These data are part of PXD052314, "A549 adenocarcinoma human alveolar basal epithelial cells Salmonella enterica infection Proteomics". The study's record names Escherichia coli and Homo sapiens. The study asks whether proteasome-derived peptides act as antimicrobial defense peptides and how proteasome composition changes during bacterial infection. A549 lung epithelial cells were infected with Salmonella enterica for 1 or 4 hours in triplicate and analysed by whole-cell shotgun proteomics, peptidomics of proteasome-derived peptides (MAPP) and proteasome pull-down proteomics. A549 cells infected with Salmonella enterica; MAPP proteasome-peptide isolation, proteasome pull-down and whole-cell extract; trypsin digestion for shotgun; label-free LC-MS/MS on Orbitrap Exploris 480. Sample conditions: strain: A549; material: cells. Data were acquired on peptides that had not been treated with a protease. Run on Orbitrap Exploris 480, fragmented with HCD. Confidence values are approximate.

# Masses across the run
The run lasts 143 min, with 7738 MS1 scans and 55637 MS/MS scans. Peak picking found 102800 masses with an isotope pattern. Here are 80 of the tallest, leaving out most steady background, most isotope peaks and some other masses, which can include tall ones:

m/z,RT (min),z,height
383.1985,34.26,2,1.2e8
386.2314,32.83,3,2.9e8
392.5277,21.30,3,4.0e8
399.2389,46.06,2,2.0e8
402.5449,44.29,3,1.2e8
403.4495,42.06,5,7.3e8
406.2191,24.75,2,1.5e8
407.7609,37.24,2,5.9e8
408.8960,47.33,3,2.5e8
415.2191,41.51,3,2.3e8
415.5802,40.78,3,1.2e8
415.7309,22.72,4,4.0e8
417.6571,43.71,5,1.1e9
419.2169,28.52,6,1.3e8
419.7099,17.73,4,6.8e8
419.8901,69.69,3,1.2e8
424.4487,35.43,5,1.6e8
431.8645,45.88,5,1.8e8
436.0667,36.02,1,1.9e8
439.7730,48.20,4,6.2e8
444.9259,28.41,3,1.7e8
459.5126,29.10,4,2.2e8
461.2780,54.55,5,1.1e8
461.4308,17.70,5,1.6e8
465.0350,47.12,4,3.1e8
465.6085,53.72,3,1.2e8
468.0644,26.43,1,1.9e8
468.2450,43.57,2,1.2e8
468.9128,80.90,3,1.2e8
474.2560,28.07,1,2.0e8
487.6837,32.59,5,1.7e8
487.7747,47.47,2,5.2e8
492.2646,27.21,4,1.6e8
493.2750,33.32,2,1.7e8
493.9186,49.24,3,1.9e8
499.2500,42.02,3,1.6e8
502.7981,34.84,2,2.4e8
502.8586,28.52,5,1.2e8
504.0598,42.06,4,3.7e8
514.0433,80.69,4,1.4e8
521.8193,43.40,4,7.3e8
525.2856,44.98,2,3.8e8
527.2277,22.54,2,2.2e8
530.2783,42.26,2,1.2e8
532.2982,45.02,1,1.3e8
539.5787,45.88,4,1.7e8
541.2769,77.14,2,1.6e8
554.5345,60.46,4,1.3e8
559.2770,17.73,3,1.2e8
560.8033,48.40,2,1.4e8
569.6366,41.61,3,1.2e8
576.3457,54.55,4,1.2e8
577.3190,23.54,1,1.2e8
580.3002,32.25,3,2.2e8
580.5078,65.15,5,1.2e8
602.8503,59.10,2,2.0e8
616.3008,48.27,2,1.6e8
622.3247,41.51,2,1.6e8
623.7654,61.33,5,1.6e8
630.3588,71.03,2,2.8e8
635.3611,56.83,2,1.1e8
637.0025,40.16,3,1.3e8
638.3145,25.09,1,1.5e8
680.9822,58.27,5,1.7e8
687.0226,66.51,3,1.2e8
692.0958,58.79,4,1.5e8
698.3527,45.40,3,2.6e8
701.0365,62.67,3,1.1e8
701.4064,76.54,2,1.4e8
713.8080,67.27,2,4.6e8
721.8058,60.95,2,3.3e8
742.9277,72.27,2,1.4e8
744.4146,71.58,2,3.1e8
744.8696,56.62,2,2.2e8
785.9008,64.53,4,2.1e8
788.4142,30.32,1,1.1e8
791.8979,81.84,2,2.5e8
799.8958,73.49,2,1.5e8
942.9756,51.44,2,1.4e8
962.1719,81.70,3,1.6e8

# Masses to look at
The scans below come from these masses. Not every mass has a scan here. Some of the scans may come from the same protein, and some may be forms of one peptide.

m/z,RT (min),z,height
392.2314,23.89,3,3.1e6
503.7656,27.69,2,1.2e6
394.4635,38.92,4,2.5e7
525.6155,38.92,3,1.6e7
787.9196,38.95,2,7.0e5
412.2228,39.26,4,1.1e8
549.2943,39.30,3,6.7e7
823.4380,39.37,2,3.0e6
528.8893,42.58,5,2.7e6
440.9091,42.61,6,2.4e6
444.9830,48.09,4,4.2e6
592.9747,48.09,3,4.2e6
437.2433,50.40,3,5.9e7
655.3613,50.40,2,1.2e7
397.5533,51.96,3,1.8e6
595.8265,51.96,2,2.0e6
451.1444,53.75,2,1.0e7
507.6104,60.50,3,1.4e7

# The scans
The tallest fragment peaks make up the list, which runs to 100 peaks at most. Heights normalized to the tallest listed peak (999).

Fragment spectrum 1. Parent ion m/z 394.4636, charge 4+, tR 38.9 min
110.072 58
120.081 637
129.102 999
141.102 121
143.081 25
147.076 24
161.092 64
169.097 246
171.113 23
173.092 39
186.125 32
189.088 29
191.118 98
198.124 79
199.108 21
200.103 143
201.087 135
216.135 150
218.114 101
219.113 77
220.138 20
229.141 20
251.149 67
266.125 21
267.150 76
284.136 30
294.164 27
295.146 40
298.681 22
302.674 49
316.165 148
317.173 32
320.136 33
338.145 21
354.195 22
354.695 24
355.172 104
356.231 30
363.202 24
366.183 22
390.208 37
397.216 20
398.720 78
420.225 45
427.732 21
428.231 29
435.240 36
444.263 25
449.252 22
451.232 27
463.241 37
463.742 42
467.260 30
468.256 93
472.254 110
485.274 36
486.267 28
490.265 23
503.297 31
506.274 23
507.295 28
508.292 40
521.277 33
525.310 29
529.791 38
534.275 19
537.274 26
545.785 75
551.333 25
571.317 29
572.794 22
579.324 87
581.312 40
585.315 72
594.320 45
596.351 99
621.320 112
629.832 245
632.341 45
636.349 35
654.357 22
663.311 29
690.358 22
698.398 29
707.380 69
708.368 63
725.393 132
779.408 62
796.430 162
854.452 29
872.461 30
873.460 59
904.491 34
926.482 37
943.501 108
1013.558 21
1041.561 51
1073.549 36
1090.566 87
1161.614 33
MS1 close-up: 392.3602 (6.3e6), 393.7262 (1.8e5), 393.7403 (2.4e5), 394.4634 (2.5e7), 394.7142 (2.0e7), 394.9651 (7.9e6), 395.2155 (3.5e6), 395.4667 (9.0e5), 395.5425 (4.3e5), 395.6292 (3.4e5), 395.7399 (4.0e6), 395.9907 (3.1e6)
Proposed sequence: TSKPAFFAEKLHQA
Conf.: almost certain, 99%
From: Annexin A1 (ANXA1, P04083)
Peak annotations: 120.081 is imm. F, 169.097 is int. PA, 629.832 is y11^2, 796.430 is y7, 216.135 is int. SK, 316.165 is int. PAF, 200.103 is y2-H2O, 201.087 is y2-NH3, 725.393 is y6, 141.102 is int. PA-CO, 621.320 is y11-NH3^2, 472.254 is y8^2, 943.501 is y8, 355.172 is y3, 218.114 is y2, 596.351 is y5, 191.118 is int. AF-CO, 468.256 is y4, 1090.566 is y9, 579.324 is y5-NH3, 198.124 is int. SK-H2O, 398.720 is y7^2, 219.113 is int. AF, 267.150 is int. FF-CO, 545.785 is y9^2, 707.380 is y6-H2O, 251.149 is int. LH, 161.092 is a2, 708.368 is y6-NH3, 779.408 is b7, 110.072 is imm. H, 420.225 is y11^3, 632.341 is b6, 463.742 is y8-NH3^2, 581.312 is y10^2, 295.146 is int. FF, 508.292 is int. EKLH, 926.482 is y8-NH3, 463.241 is y8-H2O^2, 390.208 is b7^2, 485.274 is b5, 1073.549 is y9-NH3, 1161.614 is y10, 467.260 is b5-H2O, 663.311 is int. PAFFAE, 189.088 is b2, 451.232 is y4-NH3, 537.274 is y9-NH3^2, 444.263 is int. KPAF, 363.202 is y6^2, 366.183 is int. AFF, 298.681 is y5^2, 572.794 is y10-NH3^2, 354.195 is y6-H2O^2, 199.108 is b4-NH3^2, 266.125 is int. HQ, 338.145 is y3-NH3, 534.275 is int. PAFFA

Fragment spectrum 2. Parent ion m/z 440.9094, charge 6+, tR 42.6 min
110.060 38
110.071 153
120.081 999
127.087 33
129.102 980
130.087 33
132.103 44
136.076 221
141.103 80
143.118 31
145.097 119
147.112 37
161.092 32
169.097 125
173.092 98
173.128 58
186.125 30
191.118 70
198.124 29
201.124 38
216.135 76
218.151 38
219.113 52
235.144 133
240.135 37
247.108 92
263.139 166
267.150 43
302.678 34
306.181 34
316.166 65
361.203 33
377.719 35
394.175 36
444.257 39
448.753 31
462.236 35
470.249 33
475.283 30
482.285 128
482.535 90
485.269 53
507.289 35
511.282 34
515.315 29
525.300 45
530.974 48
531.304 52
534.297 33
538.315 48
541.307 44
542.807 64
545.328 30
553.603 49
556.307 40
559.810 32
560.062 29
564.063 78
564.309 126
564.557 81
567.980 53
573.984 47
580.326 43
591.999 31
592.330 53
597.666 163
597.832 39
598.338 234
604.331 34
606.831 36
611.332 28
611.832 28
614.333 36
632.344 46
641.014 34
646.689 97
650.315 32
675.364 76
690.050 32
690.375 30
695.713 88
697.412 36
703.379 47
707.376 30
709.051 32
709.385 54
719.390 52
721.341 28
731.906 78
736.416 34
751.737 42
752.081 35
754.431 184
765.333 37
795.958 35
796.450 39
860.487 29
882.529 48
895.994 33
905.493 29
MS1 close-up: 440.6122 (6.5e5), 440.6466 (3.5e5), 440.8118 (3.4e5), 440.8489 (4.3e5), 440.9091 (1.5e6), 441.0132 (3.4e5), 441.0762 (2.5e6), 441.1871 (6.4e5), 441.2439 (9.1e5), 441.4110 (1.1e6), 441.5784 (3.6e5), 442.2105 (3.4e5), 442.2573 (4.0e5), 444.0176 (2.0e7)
Proposed sequence: ATSKPAFFAEKLHQAMKGVGTRHK
Conf.: almost certain, 99%
From: Annexin A1 (ANXA1, P04083)
Peak annotations: 120.081 is imm. F, 129.102 is y1-H2O, 598.338 is y5, 754.431 is y7, 597.666 is y16^3, 110.071 is imm. H, 169.097 is int. PA, 145.097 is a2, 173.092 is b2, 646.689 is y17^3, 695.713 is y18^3, 141.103 is int. PA-CO, 731.906 is y13^2, 216.135 is int. SK, 675.364 is y12^2, 191.118 is int. AF-CO, 316.166 is int. PAF, 542.807 is y10^2, 485.269 is b5, 719.390 is y19^3, 531.304 is y14^3 13C, 219.113 is int. AF, 530.974 is y14^3, 882.529 is y8, 573.984 is y15^3, 703.379 is b7, 267.150 is y2-NH3, 580.326 is y5-H2O, 751.737 is y20^3, 556.307 is b6, 597.832 is y11-H2O^2, 147.112 is y1, 606.831 is y11^2, 697.412 is y6, 377.719 is y7^2, 795.958 is y14^2, 507.289 is y9^2, 736.416 is y7-H2O, 534.297 is y10-NH3^2, 130.087 is y1-NH3, 895.994 is y16^2, 186.125 is int. KG, 198.124 is int. SK-H2O, 860.487 is y15^2

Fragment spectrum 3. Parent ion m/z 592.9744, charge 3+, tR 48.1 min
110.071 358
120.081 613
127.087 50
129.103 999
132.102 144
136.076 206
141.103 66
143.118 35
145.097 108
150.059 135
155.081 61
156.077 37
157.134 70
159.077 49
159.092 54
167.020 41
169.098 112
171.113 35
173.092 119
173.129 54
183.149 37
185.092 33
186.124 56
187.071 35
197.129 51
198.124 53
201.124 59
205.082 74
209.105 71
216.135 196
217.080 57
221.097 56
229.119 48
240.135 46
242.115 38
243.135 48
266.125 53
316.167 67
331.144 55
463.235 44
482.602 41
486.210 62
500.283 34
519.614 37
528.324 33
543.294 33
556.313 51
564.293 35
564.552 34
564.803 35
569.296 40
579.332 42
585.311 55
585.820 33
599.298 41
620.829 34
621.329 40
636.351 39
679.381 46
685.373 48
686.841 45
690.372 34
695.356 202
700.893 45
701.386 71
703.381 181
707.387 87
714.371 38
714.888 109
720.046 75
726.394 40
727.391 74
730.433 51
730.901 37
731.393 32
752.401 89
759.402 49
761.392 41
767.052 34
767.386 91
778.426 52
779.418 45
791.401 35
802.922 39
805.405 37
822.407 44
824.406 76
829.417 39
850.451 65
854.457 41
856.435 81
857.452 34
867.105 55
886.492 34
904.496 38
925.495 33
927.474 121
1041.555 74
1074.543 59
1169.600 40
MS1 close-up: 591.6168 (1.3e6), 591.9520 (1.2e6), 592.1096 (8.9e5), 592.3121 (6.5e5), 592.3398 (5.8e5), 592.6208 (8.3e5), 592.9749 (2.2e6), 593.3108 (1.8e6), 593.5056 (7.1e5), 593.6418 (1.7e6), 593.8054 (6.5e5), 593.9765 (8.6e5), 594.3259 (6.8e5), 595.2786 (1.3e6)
Relative to scan 2, this peptide measures about 863.51 Da lighter. Shared peaks include that scan's b2, b6 and b7.
Proposed sequence: ATSKPAFFAEKLHQAM
Conf.: almost certain, 99%
From: Annexin A1 (ANXA1, P04083)
Peak annotations: 120.081 is imm. F, 110.071 is imm. H, 695.356 is y12^2, 703.381 is b7, 150.059 is y1, 927.474 is y8, 173.092 is b2, 714.888 is b13^2, 145.097 is a2, 856.435 is y7, 727.391 is y6, 316.167 is int. PAF, 850.451 is b8, 486.210 is y4, 155.081 is b2-H2O, 1074.543 is y9, 221.097 is y2, 331.144 is y3-H2O, 556.313 is b6, 759.402 is y13^2, 685.373 is b7-H2O, 686.841 is y12-NH3^2, 463.235 is int. PAFF, 599.298 is y5, 569.296 is y15^3, 802.922 is y14^2, 242.115 is b3-H2O

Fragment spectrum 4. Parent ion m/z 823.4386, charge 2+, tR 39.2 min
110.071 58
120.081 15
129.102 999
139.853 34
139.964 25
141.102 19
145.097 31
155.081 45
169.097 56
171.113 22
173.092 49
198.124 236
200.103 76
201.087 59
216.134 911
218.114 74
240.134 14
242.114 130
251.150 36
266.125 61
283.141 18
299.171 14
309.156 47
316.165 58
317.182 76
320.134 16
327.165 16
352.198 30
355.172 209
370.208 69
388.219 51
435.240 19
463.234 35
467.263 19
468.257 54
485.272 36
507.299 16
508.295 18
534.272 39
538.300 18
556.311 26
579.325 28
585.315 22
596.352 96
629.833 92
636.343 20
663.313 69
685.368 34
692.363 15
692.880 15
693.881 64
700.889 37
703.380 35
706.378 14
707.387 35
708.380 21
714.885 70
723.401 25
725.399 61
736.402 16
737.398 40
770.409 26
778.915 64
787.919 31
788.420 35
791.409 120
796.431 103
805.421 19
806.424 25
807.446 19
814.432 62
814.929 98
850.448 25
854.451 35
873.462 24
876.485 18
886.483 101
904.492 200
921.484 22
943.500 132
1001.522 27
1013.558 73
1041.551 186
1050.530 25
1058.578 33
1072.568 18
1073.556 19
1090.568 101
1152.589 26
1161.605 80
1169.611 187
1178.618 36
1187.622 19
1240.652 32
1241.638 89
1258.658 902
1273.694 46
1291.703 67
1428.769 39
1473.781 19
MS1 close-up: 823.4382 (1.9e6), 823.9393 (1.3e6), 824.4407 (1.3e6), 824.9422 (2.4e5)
Relative to scan 1, the neutral mass is about 71.04 Da heavier. Recurring here: that scan's y4, y5, y6, y7, y8, y9, y10 and y11^2. Moved by the same mass: scan 1's b5 to 556.311 (b6 here), b6 to 703.380 (b7 here), b7 to 850.448 (b8 here).
Proposed sequence: ATSKPAFFAEKLHQA
Conf.: almost certain, 99%
From: Annexin A1 (ANXA1, P04083)
Peak annotations: 216.134 is int. SK, 1258.658 is y11, 198.124 is int. SK-H2O, 355.172 is y3, 943.500 is y8, 242.114 is b3-H2O, 796.431 is y7, 1090.568 is y9, 814.929 is precursor-NH3^2, 596.352 is y5, 629.833 is y11^2, 1241.638 is y11-NH3, 1161.605 is y10, 317.182 is int. TSK, 200.103 is y2-H2O, 218.114 is y2, 714.885 is b13^2, 663.313 is int. PAFFAE, 370.208 is b4-H2O, 1291.703 is b12, 778.915 is b14^2, 693.881 is y12^2, 814.432 is precursor-H2O^2, 266.125 is int. HQ, 725.399 is y6, 201.087 is y2-NH3, 110.071 is imm. H, 316.165 is int. PAF, 169.097 is int. PA, 468.257 is y4, 388.219 is b4, 173.092 is b2, 1273.694 is b12-H2O, 155.081 is b2-H2O, 737.398 is y13^2, 534.272 is int. PAFFA, 1428.769 is b13, 485.272 is b5, 251.150 is int. LH, 1178.618 is b11, 703.380 is b7, 463.234 is int. PAFF, 707.387 is y6-H2O, 788.420 is y14^2 13C, 685.368 is b7-H2O, 1240.652 is y11-H2O, 787.919 is y14^2, 145.097 is a2, 579.325 is y5-NH3, 556.311 is b6, 770.409 is b14-NH3^2, 1050.530 is b10, 850.448 is b8, 921.484 is b9, 141.102 is int. PA-CO, 467.263 is b5-H2O, 1473.781 is y13, 538.300 is b6-H2O, 1072.568 is y9-H2O, 120.081 is imm. F, 706.378 is b13-NH3^2, 299.171 is int. TSK-H2O

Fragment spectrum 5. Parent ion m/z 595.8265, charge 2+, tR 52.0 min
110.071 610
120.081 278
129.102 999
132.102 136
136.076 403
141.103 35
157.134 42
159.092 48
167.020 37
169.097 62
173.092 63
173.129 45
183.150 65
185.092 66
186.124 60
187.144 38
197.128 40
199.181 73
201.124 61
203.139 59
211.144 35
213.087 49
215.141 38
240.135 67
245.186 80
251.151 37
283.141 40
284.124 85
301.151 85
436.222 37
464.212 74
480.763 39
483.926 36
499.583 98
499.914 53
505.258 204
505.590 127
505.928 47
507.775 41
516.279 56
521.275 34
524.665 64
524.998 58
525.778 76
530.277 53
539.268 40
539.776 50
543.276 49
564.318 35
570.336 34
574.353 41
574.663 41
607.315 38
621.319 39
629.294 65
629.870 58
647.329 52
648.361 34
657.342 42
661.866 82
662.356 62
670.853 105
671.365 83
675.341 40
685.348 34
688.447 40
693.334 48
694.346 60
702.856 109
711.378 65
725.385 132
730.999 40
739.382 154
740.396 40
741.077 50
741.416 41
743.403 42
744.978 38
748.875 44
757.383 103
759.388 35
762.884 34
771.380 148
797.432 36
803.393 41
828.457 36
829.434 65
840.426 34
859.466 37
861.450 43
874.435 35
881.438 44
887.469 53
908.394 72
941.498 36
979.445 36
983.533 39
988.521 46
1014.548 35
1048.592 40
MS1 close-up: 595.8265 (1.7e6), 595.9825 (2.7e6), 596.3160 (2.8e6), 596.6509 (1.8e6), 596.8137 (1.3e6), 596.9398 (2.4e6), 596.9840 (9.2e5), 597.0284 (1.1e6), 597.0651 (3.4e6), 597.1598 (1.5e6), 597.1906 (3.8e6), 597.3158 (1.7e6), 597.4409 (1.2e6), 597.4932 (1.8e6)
Proposed sequence: KGDIEKCLTAI
Conf.: highly likely, 90%
From: Annexin A1 (ANXA1, P04083)
Peak annotations: 132.102 is y1, 284.124 is b3-NH3, 301.151 is b3, 671.365 is b6, 169.097 is b2-NH3, 186.124 is b2, 203.139 is y2, 530.277 is b10^2, 887.469 is b8, 543.276 is b5, 988.521 is b9, 283.141 is b3-H2O, 859.466 is a8, 521.275 is b10-H2O^2
Probably mixed in: KGDYPLEAVRM[Oxidation]QHLI (3+), giving 245.186 is y2, 464.212 is b4, 657.342 is y5, 803.393 is b7, 874.435 is b8

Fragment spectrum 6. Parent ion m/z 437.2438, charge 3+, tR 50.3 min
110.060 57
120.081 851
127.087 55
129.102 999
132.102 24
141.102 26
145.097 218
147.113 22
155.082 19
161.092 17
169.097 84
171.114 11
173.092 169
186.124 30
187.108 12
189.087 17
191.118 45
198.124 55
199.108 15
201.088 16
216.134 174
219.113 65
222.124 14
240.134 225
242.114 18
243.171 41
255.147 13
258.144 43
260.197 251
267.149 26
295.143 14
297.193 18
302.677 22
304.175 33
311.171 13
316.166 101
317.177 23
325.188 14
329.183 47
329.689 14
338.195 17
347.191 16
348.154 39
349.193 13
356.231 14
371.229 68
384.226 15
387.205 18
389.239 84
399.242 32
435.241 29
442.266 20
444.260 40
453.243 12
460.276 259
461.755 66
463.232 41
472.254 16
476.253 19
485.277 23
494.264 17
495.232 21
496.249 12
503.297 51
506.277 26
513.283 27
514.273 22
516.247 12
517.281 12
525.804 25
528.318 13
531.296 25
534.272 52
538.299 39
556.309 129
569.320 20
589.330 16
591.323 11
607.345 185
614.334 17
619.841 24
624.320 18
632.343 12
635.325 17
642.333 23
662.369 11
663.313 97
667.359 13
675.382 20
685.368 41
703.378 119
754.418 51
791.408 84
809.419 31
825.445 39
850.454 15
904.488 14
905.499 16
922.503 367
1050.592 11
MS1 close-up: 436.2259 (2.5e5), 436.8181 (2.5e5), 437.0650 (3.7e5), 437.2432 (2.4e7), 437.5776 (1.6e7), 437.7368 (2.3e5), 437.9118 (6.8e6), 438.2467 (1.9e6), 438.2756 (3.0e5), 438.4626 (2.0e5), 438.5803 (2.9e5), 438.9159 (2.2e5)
Relative to scan 4, the neutral mass is about 336.15 Da lighter. The peaks in common include that scan's b2, b5, b6, b7 and b8. Shifted by that mass: scan 4's y4 to 132.102 (y1 here), y5 to 260.197 (y2 here), y6 to 389.239 (y3 here), y7 to 460.276 (y4 here), y8 to 607.345 (y5 here).
Proposed sequence: ATSKPAFFAEKL
Conf.: almost certain, 99%
From: Annexin A1 (ANXA1, P04083)
Peak annotations: 120.081 is imm. F, 922.503 is y8, 460.276 is y4, 260.197 is y2, 240.134 is int. EK-H2O, 145.097 is a2, 607.345 is y5, 216.134 is int. SK, 173.092 is b2, 556.309 is b6, 703.378 is b7, 316.166 is int. PAF, 663.313 is int. PAFFAE, 389.239 is y3, 169.097 is int. PA, 371.229 is y3-H2O, 461.755 is y8^2, 219.113 is int. AF, 198.124 is int. SK-H2O, 534.272 is int. PAFFA, 754.418 is y6, 329.183 is int. AEK, 191.118 is int. AF-CO, 258.144 is int. EK, 685.368 is b7-H2O, 243.171 is y2-NH3, 463.232 is int. PAFF, 444.260 is int. KPAF, 825.445 is y7, 538.299 is b6-H2O, 348.154 is int. FAE, 304.175 is y5^2, 267.149 is int. FF-CO, 141.102 is int. PA-CO, 525.804 is y9^2, 132.102 is y1, 619.841 is y11^2, 485.277 is b5, 675.382 is a7, 569.320 is y10^2, 442.266 is y4-H2O, 155.082 is b2-H2O, 476.253 is int. FAEK, 242.114 is b3-H2O, 297.193 is int. KPA, 189.087 is int. TS, 161.092 is int. TS-CO, 201.088 is int. AE, 589.330 is y5-H2O, 850.454 is b8, 384.226 is int. SKPA, 295.143 is int. FF, 904.488 is y8-H2O, 311.171 is int. AEK-H2O, 528.318 is a6, 453.243 is y8-NH3^2, 1050.592 is y9

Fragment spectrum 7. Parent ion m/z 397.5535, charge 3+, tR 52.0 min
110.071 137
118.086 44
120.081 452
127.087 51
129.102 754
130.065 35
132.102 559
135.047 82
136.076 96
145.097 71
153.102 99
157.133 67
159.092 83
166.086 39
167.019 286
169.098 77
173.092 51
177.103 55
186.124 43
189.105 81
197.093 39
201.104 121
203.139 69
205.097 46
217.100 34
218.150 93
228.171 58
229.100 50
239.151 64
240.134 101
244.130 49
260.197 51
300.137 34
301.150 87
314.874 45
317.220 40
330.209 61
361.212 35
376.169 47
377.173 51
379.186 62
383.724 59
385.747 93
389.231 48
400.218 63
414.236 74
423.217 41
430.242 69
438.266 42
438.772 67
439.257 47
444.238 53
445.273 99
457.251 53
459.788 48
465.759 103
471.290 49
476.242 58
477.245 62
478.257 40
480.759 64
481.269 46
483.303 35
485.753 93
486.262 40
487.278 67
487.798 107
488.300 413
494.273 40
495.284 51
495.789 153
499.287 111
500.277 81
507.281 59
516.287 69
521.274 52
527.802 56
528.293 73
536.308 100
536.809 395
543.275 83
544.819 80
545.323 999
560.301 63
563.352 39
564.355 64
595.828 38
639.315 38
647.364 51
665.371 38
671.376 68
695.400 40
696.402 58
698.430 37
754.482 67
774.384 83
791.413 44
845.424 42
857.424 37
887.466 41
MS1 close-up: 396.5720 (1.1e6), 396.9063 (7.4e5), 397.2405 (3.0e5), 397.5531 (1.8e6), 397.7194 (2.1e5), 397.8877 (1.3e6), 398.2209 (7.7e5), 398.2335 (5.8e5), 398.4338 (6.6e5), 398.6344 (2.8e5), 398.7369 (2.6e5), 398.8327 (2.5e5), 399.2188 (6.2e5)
Same neutral mass as scan 5, in a different charge state and at about the same time. Shared peaks include scan 5's b2, b3, b5, b6, b8, y1 and y2.
Proposed sequence: KGDIEKCLTAI
Conf.: highly likely, 90%
From: Annexin A1 (ANXA1, P04083)
Peak annotations: 132.102 is y1, 485.753 is b9-H2O^2, 301.150 is b3, 543.275 is b5, 774.384 is b7, 169.098 is b2-NH3, 414.236 is b4, 203.139 is y2, 671.376 is b6, 379.186 is b7-NH3^2, 444.238 is b8^2, 521.274 is b10-H2O^2, 186.124 is b2, 887.466 is b8, 595.828 is precursor^2

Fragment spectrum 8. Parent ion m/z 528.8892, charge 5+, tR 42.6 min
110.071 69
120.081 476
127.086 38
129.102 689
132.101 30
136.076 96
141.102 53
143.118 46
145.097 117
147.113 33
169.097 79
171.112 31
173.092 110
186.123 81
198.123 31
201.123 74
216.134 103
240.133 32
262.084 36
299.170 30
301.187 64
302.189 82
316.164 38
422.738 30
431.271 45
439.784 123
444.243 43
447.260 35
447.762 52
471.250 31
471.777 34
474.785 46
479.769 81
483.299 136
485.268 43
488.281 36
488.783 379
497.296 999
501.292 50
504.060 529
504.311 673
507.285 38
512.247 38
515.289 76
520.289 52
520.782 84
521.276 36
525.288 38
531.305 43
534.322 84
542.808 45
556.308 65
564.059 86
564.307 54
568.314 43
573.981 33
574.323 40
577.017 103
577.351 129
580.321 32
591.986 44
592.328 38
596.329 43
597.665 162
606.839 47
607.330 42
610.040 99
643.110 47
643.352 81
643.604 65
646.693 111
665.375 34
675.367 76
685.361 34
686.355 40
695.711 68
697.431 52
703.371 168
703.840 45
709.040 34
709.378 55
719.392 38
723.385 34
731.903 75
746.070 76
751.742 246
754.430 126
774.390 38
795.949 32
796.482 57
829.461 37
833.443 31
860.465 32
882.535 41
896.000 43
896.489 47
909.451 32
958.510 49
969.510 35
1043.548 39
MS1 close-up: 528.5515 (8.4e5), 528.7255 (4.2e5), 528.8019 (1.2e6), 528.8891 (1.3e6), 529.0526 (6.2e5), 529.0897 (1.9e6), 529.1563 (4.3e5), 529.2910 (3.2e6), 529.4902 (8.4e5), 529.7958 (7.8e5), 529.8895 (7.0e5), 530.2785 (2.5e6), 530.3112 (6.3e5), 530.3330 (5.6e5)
The same neutral mass as scan 2, at another charge and at about the same time. Recurring here: scan 2's y14^2, y15^3, y16^2, y16^3, y17^3, y18^3, y19^3 and y20^3.
Proposed sequence: ATSKPAFFAEKLHQAMKGVGTRHK
Conf.: almost certain, 99%
From: Annexin A1 (ANXA1, P04083)
Peak annotations: 129.102 is y1-H2O, 120.081 is imm. F, 751.742 is y20^3, 703.371 is b7, 597.665 is y16^3, 754.430 is y7, 145.097 is a2, 646.693 is y17^3, 173.092 is b2, 675.367 is y12^2, 731.903 is y13^2, 110.071 is imm. H, 695.711 is y18^3, 556.308 is b6, 606.839 is y11^2, 542.808 is y10^2, 896.000 is y16^2, 485.268 is b5, 882.535 is y8, 686.355 is b7-NH3, 719.392 is y19^3, 316.164 is int. PAF, 507.285 is y9^2, 525.288 is precursor-H2O^5, 488.281 is y13^3, 969.510 is y17^2, 723.385 is y13-NH3^2, 685.361 is b7-H2O, 147.113 is y1, 573.981 is y15^3, 860.465 is y15^2, 795.949 is y14^2, 580.321 is y5-H2O

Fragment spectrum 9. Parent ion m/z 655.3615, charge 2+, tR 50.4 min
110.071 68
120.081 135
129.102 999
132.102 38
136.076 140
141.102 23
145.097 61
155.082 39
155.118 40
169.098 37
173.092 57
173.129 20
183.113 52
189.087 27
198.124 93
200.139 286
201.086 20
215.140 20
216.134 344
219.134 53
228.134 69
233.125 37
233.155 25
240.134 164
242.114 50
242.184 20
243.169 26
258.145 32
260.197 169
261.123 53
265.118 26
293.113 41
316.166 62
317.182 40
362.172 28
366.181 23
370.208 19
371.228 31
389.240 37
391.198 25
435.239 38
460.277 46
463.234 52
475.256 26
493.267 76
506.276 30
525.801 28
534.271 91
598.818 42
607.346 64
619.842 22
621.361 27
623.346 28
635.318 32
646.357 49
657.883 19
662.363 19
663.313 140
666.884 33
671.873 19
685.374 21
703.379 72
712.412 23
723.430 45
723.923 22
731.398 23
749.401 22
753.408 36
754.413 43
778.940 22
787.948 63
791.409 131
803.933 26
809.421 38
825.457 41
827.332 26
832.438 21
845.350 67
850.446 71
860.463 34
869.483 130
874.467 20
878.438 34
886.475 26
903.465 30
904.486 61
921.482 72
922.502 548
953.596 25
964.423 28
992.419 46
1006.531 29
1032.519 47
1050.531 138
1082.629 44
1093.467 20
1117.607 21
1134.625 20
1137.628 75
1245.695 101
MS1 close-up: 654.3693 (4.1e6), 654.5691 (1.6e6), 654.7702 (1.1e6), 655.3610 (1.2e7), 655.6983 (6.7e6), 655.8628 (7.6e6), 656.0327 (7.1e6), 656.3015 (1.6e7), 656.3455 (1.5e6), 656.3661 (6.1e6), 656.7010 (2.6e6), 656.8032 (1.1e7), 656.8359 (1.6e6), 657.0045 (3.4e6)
The same neutral mass as scan 6, in a different charge state and at about the same time. The peaks in common include scan 6's y3, y4, y5, y6, y7, y8, y9^2 and y11^2.
Proposed sequence: ATSKPAFFAEKL
Conf.: almost certain, 99%
From: Annexin A1 (ANXA1, P04083)
Peak annotations: 922.502 is y8, 260.197 is y2, 663.313 is int. PAFFAE, 1050.531 is b10, 120.081 is imm. F, 534.271 is int. PAFFA, 1137.628 is y10, 921.482 is b9, 703.379 is b7, 850.446 is b8, 607.346 is y5, 316.166 is int. PAF, 904.486 is y8-H2O, 145.097 is a2, 173.092 is b2, 463.234 is int. PAFF, 242.114 is b3-H2O, 646.357 is precursor-H2O^2, 1032.519 is b10-H2O, 460.277 is y4, 754.413 is y6, 825.457 is y7, 317.182 is int. TSK, 155.082 is b2-H2O, 132.102 is y1, 389.240 is y3, 371.228 is y3-H2O, 903.465 is b9-H2O, 525.801 is y9^2, 243.169 is y2-NH3, 366.181 is int. AFF, 619.842 is y11^2, 685.374 is b7-H2O, 832.438 is b8-H2O, 242.184 is y2-H2O, 370.208 is b4-H2O

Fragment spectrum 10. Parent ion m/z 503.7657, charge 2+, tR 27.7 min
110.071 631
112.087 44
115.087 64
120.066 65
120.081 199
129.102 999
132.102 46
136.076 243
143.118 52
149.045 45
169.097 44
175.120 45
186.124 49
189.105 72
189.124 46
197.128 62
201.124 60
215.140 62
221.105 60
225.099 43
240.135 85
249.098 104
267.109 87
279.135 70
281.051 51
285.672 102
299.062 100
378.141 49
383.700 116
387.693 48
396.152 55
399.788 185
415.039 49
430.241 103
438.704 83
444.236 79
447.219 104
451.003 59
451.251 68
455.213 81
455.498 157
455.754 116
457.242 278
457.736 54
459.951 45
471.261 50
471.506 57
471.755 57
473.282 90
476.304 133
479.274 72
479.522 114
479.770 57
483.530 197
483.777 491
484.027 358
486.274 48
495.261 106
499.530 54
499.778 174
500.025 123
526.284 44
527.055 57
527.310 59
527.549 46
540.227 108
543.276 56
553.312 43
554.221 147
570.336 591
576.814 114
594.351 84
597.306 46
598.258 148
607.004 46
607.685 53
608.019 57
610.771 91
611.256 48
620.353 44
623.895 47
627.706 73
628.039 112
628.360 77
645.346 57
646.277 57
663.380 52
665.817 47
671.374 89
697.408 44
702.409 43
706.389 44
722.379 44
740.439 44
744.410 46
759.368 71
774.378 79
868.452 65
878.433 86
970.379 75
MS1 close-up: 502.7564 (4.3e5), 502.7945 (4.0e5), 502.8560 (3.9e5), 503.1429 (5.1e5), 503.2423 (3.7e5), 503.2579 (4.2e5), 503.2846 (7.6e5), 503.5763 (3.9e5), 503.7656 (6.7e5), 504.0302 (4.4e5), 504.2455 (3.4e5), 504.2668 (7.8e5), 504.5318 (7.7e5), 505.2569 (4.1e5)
Against scan 5, this peptide measures about 184.12 Da lighter. Shared peaks include scan 5's b2, b5 and b6.
Proposed sequence: KGDIEKCLT
Conf.: highly likely, 90%
From: Annexin A1 (ANXA1, P04083)
Peak annotations: 495.261 is precursor-NH3^2, 447.219 is y4-NH3, 671.374 is b6, 878.433 is y8, 774.378 is b7, 444.236 is b8^2, 120.066 is y1, 215.140 is y2-H2O, 543.276 is b5, 186.124 is b2, 387.693 is b7^2, 169.097 is b2-NH3, 706.389 is y6

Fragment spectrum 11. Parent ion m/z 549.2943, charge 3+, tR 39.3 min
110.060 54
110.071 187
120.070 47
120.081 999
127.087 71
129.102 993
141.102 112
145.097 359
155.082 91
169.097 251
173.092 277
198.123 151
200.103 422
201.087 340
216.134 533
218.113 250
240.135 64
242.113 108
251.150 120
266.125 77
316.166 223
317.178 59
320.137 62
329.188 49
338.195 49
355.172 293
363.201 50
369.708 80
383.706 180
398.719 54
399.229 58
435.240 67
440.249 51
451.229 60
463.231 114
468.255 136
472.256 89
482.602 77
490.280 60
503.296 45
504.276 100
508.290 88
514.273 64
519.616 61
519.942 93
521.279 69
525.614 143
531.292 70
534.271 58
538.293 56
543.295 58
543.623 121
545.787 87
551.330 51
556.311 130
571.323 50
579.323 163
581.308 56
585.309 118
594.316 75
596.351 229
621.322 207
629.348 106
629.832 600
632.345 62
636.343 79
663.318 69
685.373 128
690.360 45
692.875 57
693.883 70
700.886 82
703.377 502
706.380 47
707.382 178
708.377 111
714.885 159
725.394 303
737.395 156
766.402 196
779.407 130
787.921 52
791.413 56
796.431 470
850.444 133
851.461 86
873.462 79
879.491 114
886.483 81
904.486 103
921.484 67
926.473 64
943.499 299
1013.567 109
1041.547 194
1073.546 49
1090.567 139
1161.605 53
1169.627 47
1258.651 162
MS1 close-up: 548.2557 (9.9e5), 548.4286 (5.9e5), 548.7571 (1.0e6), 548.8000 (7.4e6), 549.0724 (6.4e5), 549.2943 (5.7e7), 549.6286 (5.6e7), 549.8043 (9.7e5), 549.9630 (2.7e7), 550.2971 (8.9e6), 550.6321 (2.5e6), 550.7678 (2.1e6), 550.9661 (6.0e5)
The same neutral mass as scan 4, in a different charge state and at about the same time. Shared peaks include scan 4's y8, y9, y10, y11, y11^2, y12^2, y13^2 and y14^2.
Proposed sequence: ATSKPAFFAEKLHQA
Conf.: almost certain, 99%
From: Annexin A1 (ANXA1, P04083)
Peak annotations: 120.081 is imm. F, 629.832 is y11^2, 216.134 is int. SK, 703.377 is b7, 796.431 is y7, 200.103 is y2-H2O, 145.097 is a2, 201.087 is y2-NH3, 725.394 is y6, 943.499 is y8, 355.172 is y3, 173.092 is b2, 169.097 is int. PA, 218.113 is y2, 596.351 is y5, 316.166 is int. PAF, 621.322 is y11-NH3^2, 110.071 is imm. H, 707.382 is y6-H2O, 579.323 is y5-NH3, 1258.651 is y11, 714.885 is b13^2, 737.395 is y13^2, 198.123 is int. SK-H2O, 525.614 is y14^3, 1090.567 is y9, 468.255 is y4, 850.444 is b8, 779.407 is y7-NH3, 556.311 is b6, 685.373 is b7-H2O, 543.623 is precursor-NH3^3, 251.150 is int. LH, 463.231 is int. PAFF, 141.102 is int. PA-CO, 242.113 is b3-H2O, 155.082 is b2-H2O, 472.256 is y8^2, 508.290 is int. EKLH, 545.787 is y9^2, 266.125 is int. HQ, 693.883 is y12^2, 921.484 is b9, 926.473 is y8-NH3, 451.229 is y4-NH3, 543.295 is precursor-H2O^3, 534.271 is int. PAFFA, 538.293 is b6-H2O, 581.308 is y10^2, 398.719 is y7^2, 1161.605 is y10, 787.921 is y14^2, 363.201 is y6^2, 1073.546 is y9-NH3

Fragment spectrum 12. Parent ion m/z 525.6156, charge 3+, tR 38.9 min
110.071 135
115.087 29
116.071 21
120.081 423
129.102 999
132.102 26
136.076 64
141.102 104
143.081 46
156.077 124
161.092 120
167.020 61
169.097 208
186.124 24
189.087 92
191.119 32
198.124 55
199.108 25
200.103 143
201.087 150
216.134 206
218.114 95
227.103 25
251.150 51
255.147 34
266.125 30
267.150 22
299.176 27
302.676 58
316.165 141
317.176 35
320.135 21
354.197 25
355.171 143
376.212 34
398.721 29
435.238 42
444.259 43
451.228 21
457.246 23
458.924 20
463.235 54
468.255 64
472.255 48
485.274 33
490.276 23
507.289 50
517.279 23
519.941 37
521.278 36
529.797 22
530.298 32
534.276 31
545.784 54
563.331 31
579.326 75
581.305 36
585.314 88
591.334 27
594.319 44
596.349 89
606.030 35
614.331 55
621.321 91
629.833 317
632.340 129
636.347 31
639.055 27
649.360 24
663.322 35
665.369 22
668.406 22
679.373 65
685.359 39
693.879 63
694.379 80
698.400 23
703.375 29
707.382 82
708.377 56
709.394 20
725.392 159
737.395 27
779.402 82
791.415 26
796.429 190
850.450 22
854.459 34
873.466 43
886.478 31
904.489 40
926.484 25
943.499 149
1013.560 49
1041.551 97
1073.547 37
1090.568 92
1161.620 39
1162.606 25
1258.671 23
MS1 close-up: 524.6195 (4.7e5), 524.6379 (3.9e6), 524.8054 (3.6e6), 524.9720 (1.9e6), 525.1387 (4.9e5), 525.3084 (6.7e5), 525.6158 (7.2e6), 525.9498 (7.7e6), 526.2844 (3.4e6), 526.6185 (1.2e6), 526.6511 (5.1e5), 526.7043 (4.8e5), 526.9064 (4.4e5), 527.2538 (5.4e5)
Same neutral mass as scan 1, at another charge and at about the same time. Shared peaks include scan 1's y7^2, y8, y8^2, y9, y9^2, y10, y10^2 and y11^2.
Proposed sequence: TSKPAFFAEKLHQA
Conf.: almost certain, 99%
From: Annexin A1 (ANXA1, P04083)
Peak annotations: 120.081 is imm. F, 629.833 is y11^2, 169.097 is int. PA, 216.134 is int. SK, 796.429 is y7, 725.392 is y6, 201.087 is y2-NH3, 943.499 is y8, 200.103 is y2-H2O, 355.171 is y3, 316.165 is int. PAF, 110.071 is imm. H, 632.340 is b6, 161.092 is a2, 141.102 is int. PA-CO, 218.114 is y2, 1090.568 is y9, 189.087 is b2, 621.321 is y11-NH3^2, 596.349 is y5, 707.382 is y6-H2O, 779.402 is b7, 694.379 is y12^2 13C, 579.326 is y5-NH3, 679.373 is b12^2, 468.255 is y4, 693.879 is y12^2, 708.377 is y6-NH3, 198.124 is int. SK-H2O, 614.331 is b6-H2O, 545.784 is y9^2, 463.235 is int. PAFF, 251.150 is int. LH, 472.255 is y8^2, 444.259 is int. KPAF, 1161.620 is y10, 685.359 is y12-NH3^2, 1073.547 is y9-NH3, 519.941 is precursor-NH3^3, 581.305 is y10^2, 317.176 is b3, 485.274 is b5, 266.125 is int. HQ, 398.721 is y7^2, 299.176 is b3-H2O, 737.395 is y13^2, 199.108 is b4-NH3^2, 926.484 is y8-NH3, 354.197 is y6-H2O^2, 1258.671 is y11, 850.450 is b8, 451.228 is y4-NH3

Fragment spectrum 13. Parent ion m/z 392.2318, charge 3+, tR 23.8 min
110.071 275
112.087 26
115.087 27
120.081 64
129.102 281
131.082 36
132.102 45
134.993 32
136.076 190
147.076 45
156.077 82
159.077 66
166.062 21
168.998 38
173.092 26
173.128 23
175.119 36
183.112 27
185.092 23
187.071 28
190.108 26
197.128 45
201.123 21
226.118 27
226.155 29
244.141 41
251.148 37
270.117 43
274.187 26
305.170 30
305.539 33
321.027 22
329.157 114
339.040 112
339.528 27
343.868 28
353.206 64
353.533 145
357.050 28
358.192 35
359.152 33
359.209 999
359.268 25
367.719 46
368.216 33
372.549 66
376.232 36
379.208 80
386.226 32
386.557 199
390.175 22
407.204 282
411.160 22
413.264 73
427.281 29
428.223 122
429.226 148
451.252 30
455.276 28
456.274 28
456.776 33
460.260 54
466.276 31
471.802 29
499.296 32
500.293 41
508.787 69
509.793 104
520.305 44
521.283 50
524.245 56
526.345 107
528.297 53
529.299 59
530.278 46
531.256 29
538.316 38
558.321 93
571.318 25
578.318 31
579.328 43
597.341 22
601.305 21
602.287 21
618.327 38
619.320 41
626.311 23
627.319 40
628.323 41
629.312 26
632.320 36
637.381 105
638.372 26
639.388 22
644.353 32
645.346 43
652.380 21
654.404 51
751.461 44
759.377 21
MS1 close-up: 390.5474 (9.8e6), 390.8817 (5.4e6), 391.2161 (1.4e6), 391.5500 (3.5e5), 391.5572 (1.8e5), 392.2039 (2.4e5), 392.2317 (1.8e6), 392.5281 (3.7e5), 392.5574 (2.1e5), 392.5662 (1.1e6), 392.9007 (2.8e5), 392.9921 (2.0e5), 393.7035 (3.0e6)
Proposed sequence: RSYPQLRRV
Conf.: almost certain, 99%
From: Annexin A1 (ANXA1, P04083)
Peak annotations: 407.204 is b3, 386.557 is precursor-NH3^3, 136.076 is imm. Y, 526.345 is y4-NH3, 509.793 is y8^2, 379.208 is a3, 413.264 is y3-NH3, 529.299 is b8^2, 654.404 is y5-NH3, 520.305 is b8-H2O^2, 751.461 is y6-NH3, 244.141 is b2, 632.320 is b5, 376.232 is y6-NH3^2, 386.226 is precursor-H2O^3, 466.276 is y7^2, 451.252 is b7^2, 274.187 is y2, 112.087 is imm. R-NH3, 390.175 is b3-NH3

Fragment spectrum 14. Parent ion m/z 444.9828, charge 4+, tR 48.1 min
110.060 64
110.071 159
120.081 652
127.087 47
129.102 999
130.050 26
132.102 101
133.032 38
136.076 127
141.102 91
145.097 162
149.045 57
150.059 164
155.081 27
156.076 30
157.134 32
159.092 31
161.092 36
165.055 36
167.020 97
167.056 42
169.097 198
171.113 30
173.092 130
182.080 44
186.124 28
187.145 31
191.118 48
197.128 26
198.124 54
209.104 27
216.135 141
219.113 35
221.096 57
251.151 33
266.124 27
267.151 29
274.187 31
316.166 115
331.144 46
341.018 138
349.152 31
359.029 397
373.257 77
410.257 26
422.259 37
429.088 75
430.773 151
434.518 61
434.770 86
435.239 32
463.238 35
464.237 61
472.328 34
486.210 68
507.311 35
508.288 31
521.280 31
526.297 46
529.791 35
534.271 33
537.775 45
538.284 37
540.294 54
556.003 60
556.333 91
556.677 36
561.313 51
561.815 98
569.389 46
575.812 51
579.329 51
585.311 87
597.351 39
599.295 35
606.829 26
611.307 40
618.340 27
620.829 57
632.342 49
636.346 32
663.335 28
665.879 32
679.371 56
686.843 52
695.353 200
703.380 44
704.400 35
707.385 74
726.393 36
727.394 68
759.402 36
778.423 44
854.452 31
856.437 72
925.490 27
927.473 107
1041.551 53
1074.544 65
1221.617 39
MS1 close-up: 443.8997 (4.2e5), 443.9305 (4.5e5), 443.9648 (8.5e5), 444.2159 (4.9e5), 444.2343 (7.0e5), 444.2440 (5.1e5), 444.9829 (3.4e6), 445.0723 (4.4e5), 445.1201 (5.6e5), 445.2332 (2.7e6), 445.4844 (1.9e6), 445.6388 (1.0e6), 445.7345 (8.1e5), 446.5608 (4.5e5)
Same neutral mass as scan 3, at another charge and at about the same time. Shared peaks include scan 3's y4, y5, y6, y7, y8, y9, y12^2 and y13^2.
Proposed sequence: ATSKPAFFAEKLHQAM
Conf.: almost certain, 99%
From: Annexin A1 (ANXA1, P04083)
Peak annotations: 120.081 is imm. F, 695.353 is y12^2, 150.059 is y1, 145.097 is a2, 110.071 is imm. H, 173.092 is b2, 316.166 is int. PAF, 927.473 is y8, 856.437 is y7, 486.210 is y4, 727.394 is y6, 1074.544 is y9, 464.237 is y8^2, 221.096 is y2, 686.843 is y12-NH3^2, 331.144 is y3-H2O, 537.775 is y9^2, 703.380 is b7, 611.307 is y10^2, 1221.617 is y10, 759.402 is y13^2, 463.238 is int. PAFF, 599.295 is y5, 534.271 is int. PAFFA, 349.152 is y3, 508.288 is int. EKLH, 155.081 is b2-H2O

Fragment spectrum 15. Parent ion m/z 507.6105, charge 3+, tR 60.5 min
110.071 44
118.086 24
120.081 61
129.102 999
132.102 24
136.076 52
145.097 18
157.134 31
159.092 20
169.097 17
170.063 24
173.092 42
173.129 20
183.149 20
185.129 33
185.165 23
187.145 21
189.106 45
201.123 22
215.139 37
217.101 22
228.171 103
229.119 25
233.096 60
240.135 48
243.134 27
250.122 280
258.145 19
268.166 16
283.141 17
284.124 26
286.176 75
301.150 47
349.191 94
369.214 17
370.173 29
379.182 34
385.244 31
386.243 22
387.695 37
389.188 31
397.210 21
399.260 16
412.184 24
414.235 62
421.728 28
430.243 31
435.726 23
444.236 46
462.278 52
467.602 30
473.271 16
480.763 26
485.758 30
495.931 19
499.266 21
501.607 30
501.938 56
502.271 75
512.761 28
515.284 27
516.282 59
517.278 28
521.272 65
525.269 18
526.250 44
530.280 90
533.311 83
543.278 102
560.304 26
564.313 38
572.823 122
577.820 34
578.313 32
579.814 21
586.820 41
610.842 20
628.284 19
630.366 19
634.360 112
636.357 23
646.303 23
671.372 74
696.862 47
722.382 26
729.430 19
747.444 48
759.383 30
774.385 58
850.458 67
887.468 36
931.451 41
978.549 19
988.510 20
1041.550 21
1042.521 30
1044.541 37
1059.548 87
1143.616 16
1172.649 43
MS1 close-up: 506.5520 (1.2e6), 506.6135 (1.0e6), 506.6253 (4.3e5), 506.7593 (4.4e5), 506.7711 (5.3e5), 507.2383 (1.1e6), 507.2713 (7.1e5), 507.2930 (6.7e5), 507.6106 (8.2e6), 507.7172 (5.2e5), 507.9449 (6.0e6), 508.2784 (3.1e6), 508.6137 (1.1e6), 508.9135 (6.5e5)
Compared with scan 7, the neutral mass is about 330.17 Da heavier. The peaks in common include scan 7's b3, b4, b5, b6, b7, b8 and b8^2. Shifted by that mass: scan 7's y1 to 462.278 (y4 here), y2 to 533.311 (y5 here).
Proposed sequence: KGDIEKCLTAIVKC
Conf.: almost certain, 99%
From: Annexin A1 (ANXA1, P04083)
Peak annotations: 250.122 is y2, 634.360 is y6, 228.171 is int. VK, 543.278 is b5, 349.191 is y3, 530.280 is b10^2, 1059.548 is b10, 533.311 is y5, 286.176 is int. LTA, 502.271 is precursor-NH3^3 13C, 671.372 is b6, 850.458 is y8, 521.272 is b10-H2O^2, 414.235 is b4, 233.096 is y2-NH3, 516.282 is y5-NH3, 774.385 is b7, 501.938 is precursor-NH3^3, 462.278 is y4, 747.444 is y7, 240.135 is int. EK-H2O, 696.862 is y13^2, 301.150 is b3, 444.236 is b8^2, 189.106 is int. CL-CO, 526.250 is b5-NH3, 1172.649 is b11, 173.092 is int. TA, 586.820 is b11^2, 387.695 is b7^2, 215.139 is int. LT, 887.468 is b8, 577.820 is b11-H2O^2, 379.182 is b7-NH3^2, 185.129 is int. AI, 578.313 is b11-NH3^2, 157.134 is int. AI-CO, 385.244 is int. TAIV, 389.188 is int. CLTA, 501.607 is precursor-H2O^3, 485.758 is b9-H2O^2, 1042.521 is b10-NH3, 515.284 is a5, 243.134 is int. IE, 284.124 is b3-NH3, 229.119 is int. DI, 435.726 is b8-NH3^2, 636.357 is b12^2, 386.243 is a4, 201.123 is int. DI-CO, 217.101 is int. CL, 397.210 is b4-NH3, 1041.550 is b10-H2O, 187.145 is int. LT-CO, 610.842 is y11^2, 988.510 is b9, 258.145 is int. EK, 729.430 is y7-H2O, 978.549 is y9, 525.269 is b5-H2O, 145.097 is int. TA-CO, 169.097 is b2-NH3, 283.141 is b3-H2O, 399.260 is int. LTAI, 268.166 is int. LTA-H2O

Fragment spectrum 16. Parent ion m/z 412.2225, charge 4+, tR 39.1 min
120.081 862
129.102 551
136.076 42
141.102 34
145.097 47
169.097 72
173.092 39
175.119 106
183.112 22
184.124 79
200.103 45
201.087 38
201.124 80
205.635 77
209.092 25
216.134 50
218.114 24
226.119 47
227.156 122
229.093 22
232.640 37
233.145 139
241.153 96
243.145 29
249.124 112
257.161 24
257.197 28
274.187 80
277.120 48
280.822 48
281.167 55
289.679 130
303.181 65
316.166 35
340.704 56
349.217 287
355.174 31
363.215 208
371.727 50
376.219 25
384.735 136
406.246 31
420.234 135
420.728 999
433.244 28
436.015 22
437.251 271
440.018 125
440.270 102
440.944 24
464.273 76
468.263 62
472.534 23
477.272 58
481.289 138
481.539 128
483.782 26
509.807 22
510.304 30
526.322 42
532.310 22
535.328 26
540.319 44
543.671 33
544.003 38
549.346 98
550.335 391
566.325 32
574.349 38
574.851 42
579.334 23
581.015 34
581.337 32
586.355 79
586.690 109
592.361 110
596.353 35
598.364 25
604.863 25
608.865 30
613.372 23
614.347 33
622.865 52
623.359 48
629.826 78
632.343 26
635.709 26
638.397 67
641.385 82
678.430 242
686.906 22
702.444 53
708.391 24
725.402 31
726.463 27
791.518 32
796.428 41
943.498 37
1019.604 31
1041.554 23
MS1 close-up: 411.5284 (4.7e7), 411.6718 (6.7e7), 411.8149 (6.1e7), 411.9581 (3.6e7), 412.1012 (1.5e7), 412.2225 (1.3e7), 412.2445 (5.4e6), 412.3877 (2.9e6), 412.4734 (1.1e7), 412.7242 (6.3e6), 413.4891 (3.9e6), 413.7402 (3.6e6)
The same neutral mass as scan 11, in a different charge state and at about the same time. Shared peaks include that scan's y2, y3, y4, y5, y6, y7, y8 and y11^2.
Proposed sequence: ATSKPAFFAEKLHQA
Conf.: almost certain, 99%
From: Annexin A1 (ANXA1, P04083)
Peak annotations: 120.081 is imm. F, 629.826 is y11^2, 468.263 is y4, 145.097 is a2, 226.119 is y4-NH3^2, 200.103 is y2-H2O, 796.428 is y7, 173.092 is b2, 201.087 is y2-NH3, 943.498 is y8, 596.353 is y5, 355.174 is y3, 725.402 is y6, 218.114 is y2, 579.334 is y5-NH3

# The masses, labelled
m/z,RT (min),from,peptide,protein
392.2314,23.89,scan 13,RSYPQLRRV,ANXA1
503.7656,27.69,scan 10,KGDIEKCLT,ANXA1
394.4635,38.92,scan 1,TSKPAFFAEKLHQA,ANXA1
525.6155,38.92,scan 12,TSKPAFFAEKLHQA,ANXA1
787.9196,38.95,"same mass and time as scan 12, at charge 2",TSKPAFFAEKLHQA,ANXA1
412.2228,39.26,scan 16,ATSKPAFFAEKLHQA,ANXA1
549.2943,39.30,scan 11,ATSKPAFFAEKLHQA,ANXA1
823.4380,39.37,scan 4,ATSKPAFFAEKLHQA,ANXA1
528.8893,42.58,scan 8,ATSKPAFFAEKLHQAMKGVGTRHK,ANXA1
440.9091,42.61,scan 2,ATSKPAFFAEKLHQAMKGVGTRHK,ANXA1
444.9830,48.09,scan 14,ATSKPAFFAEKLHQAM,ANXA1
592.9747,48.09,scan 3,ATSKPAFFAEKLHQAM,ANXA1
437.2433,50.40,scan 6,ATSKPAFFAEKL,ANXA1
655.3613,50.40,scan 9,ATSKPAFFAEKL,ANXA1
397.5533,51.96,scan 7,KGDIEKCLTAI,ANXA1
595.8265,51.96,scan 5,KGDIEKCLTAI,ANXA1
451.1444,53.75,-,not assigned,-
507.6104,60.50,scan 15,KGDIEKCLTAIVKC,ANXA1

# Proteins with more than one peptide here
- Scans 1, 2, 3, 4, 5, 6, 7, 8, 9, 10, 11, 12, 13, 14, 15 and 16: 9 peptides of Annexin A1 (ANXA1, P04083). These scans cover residues 228-236 and 257-294 of its 346 residues.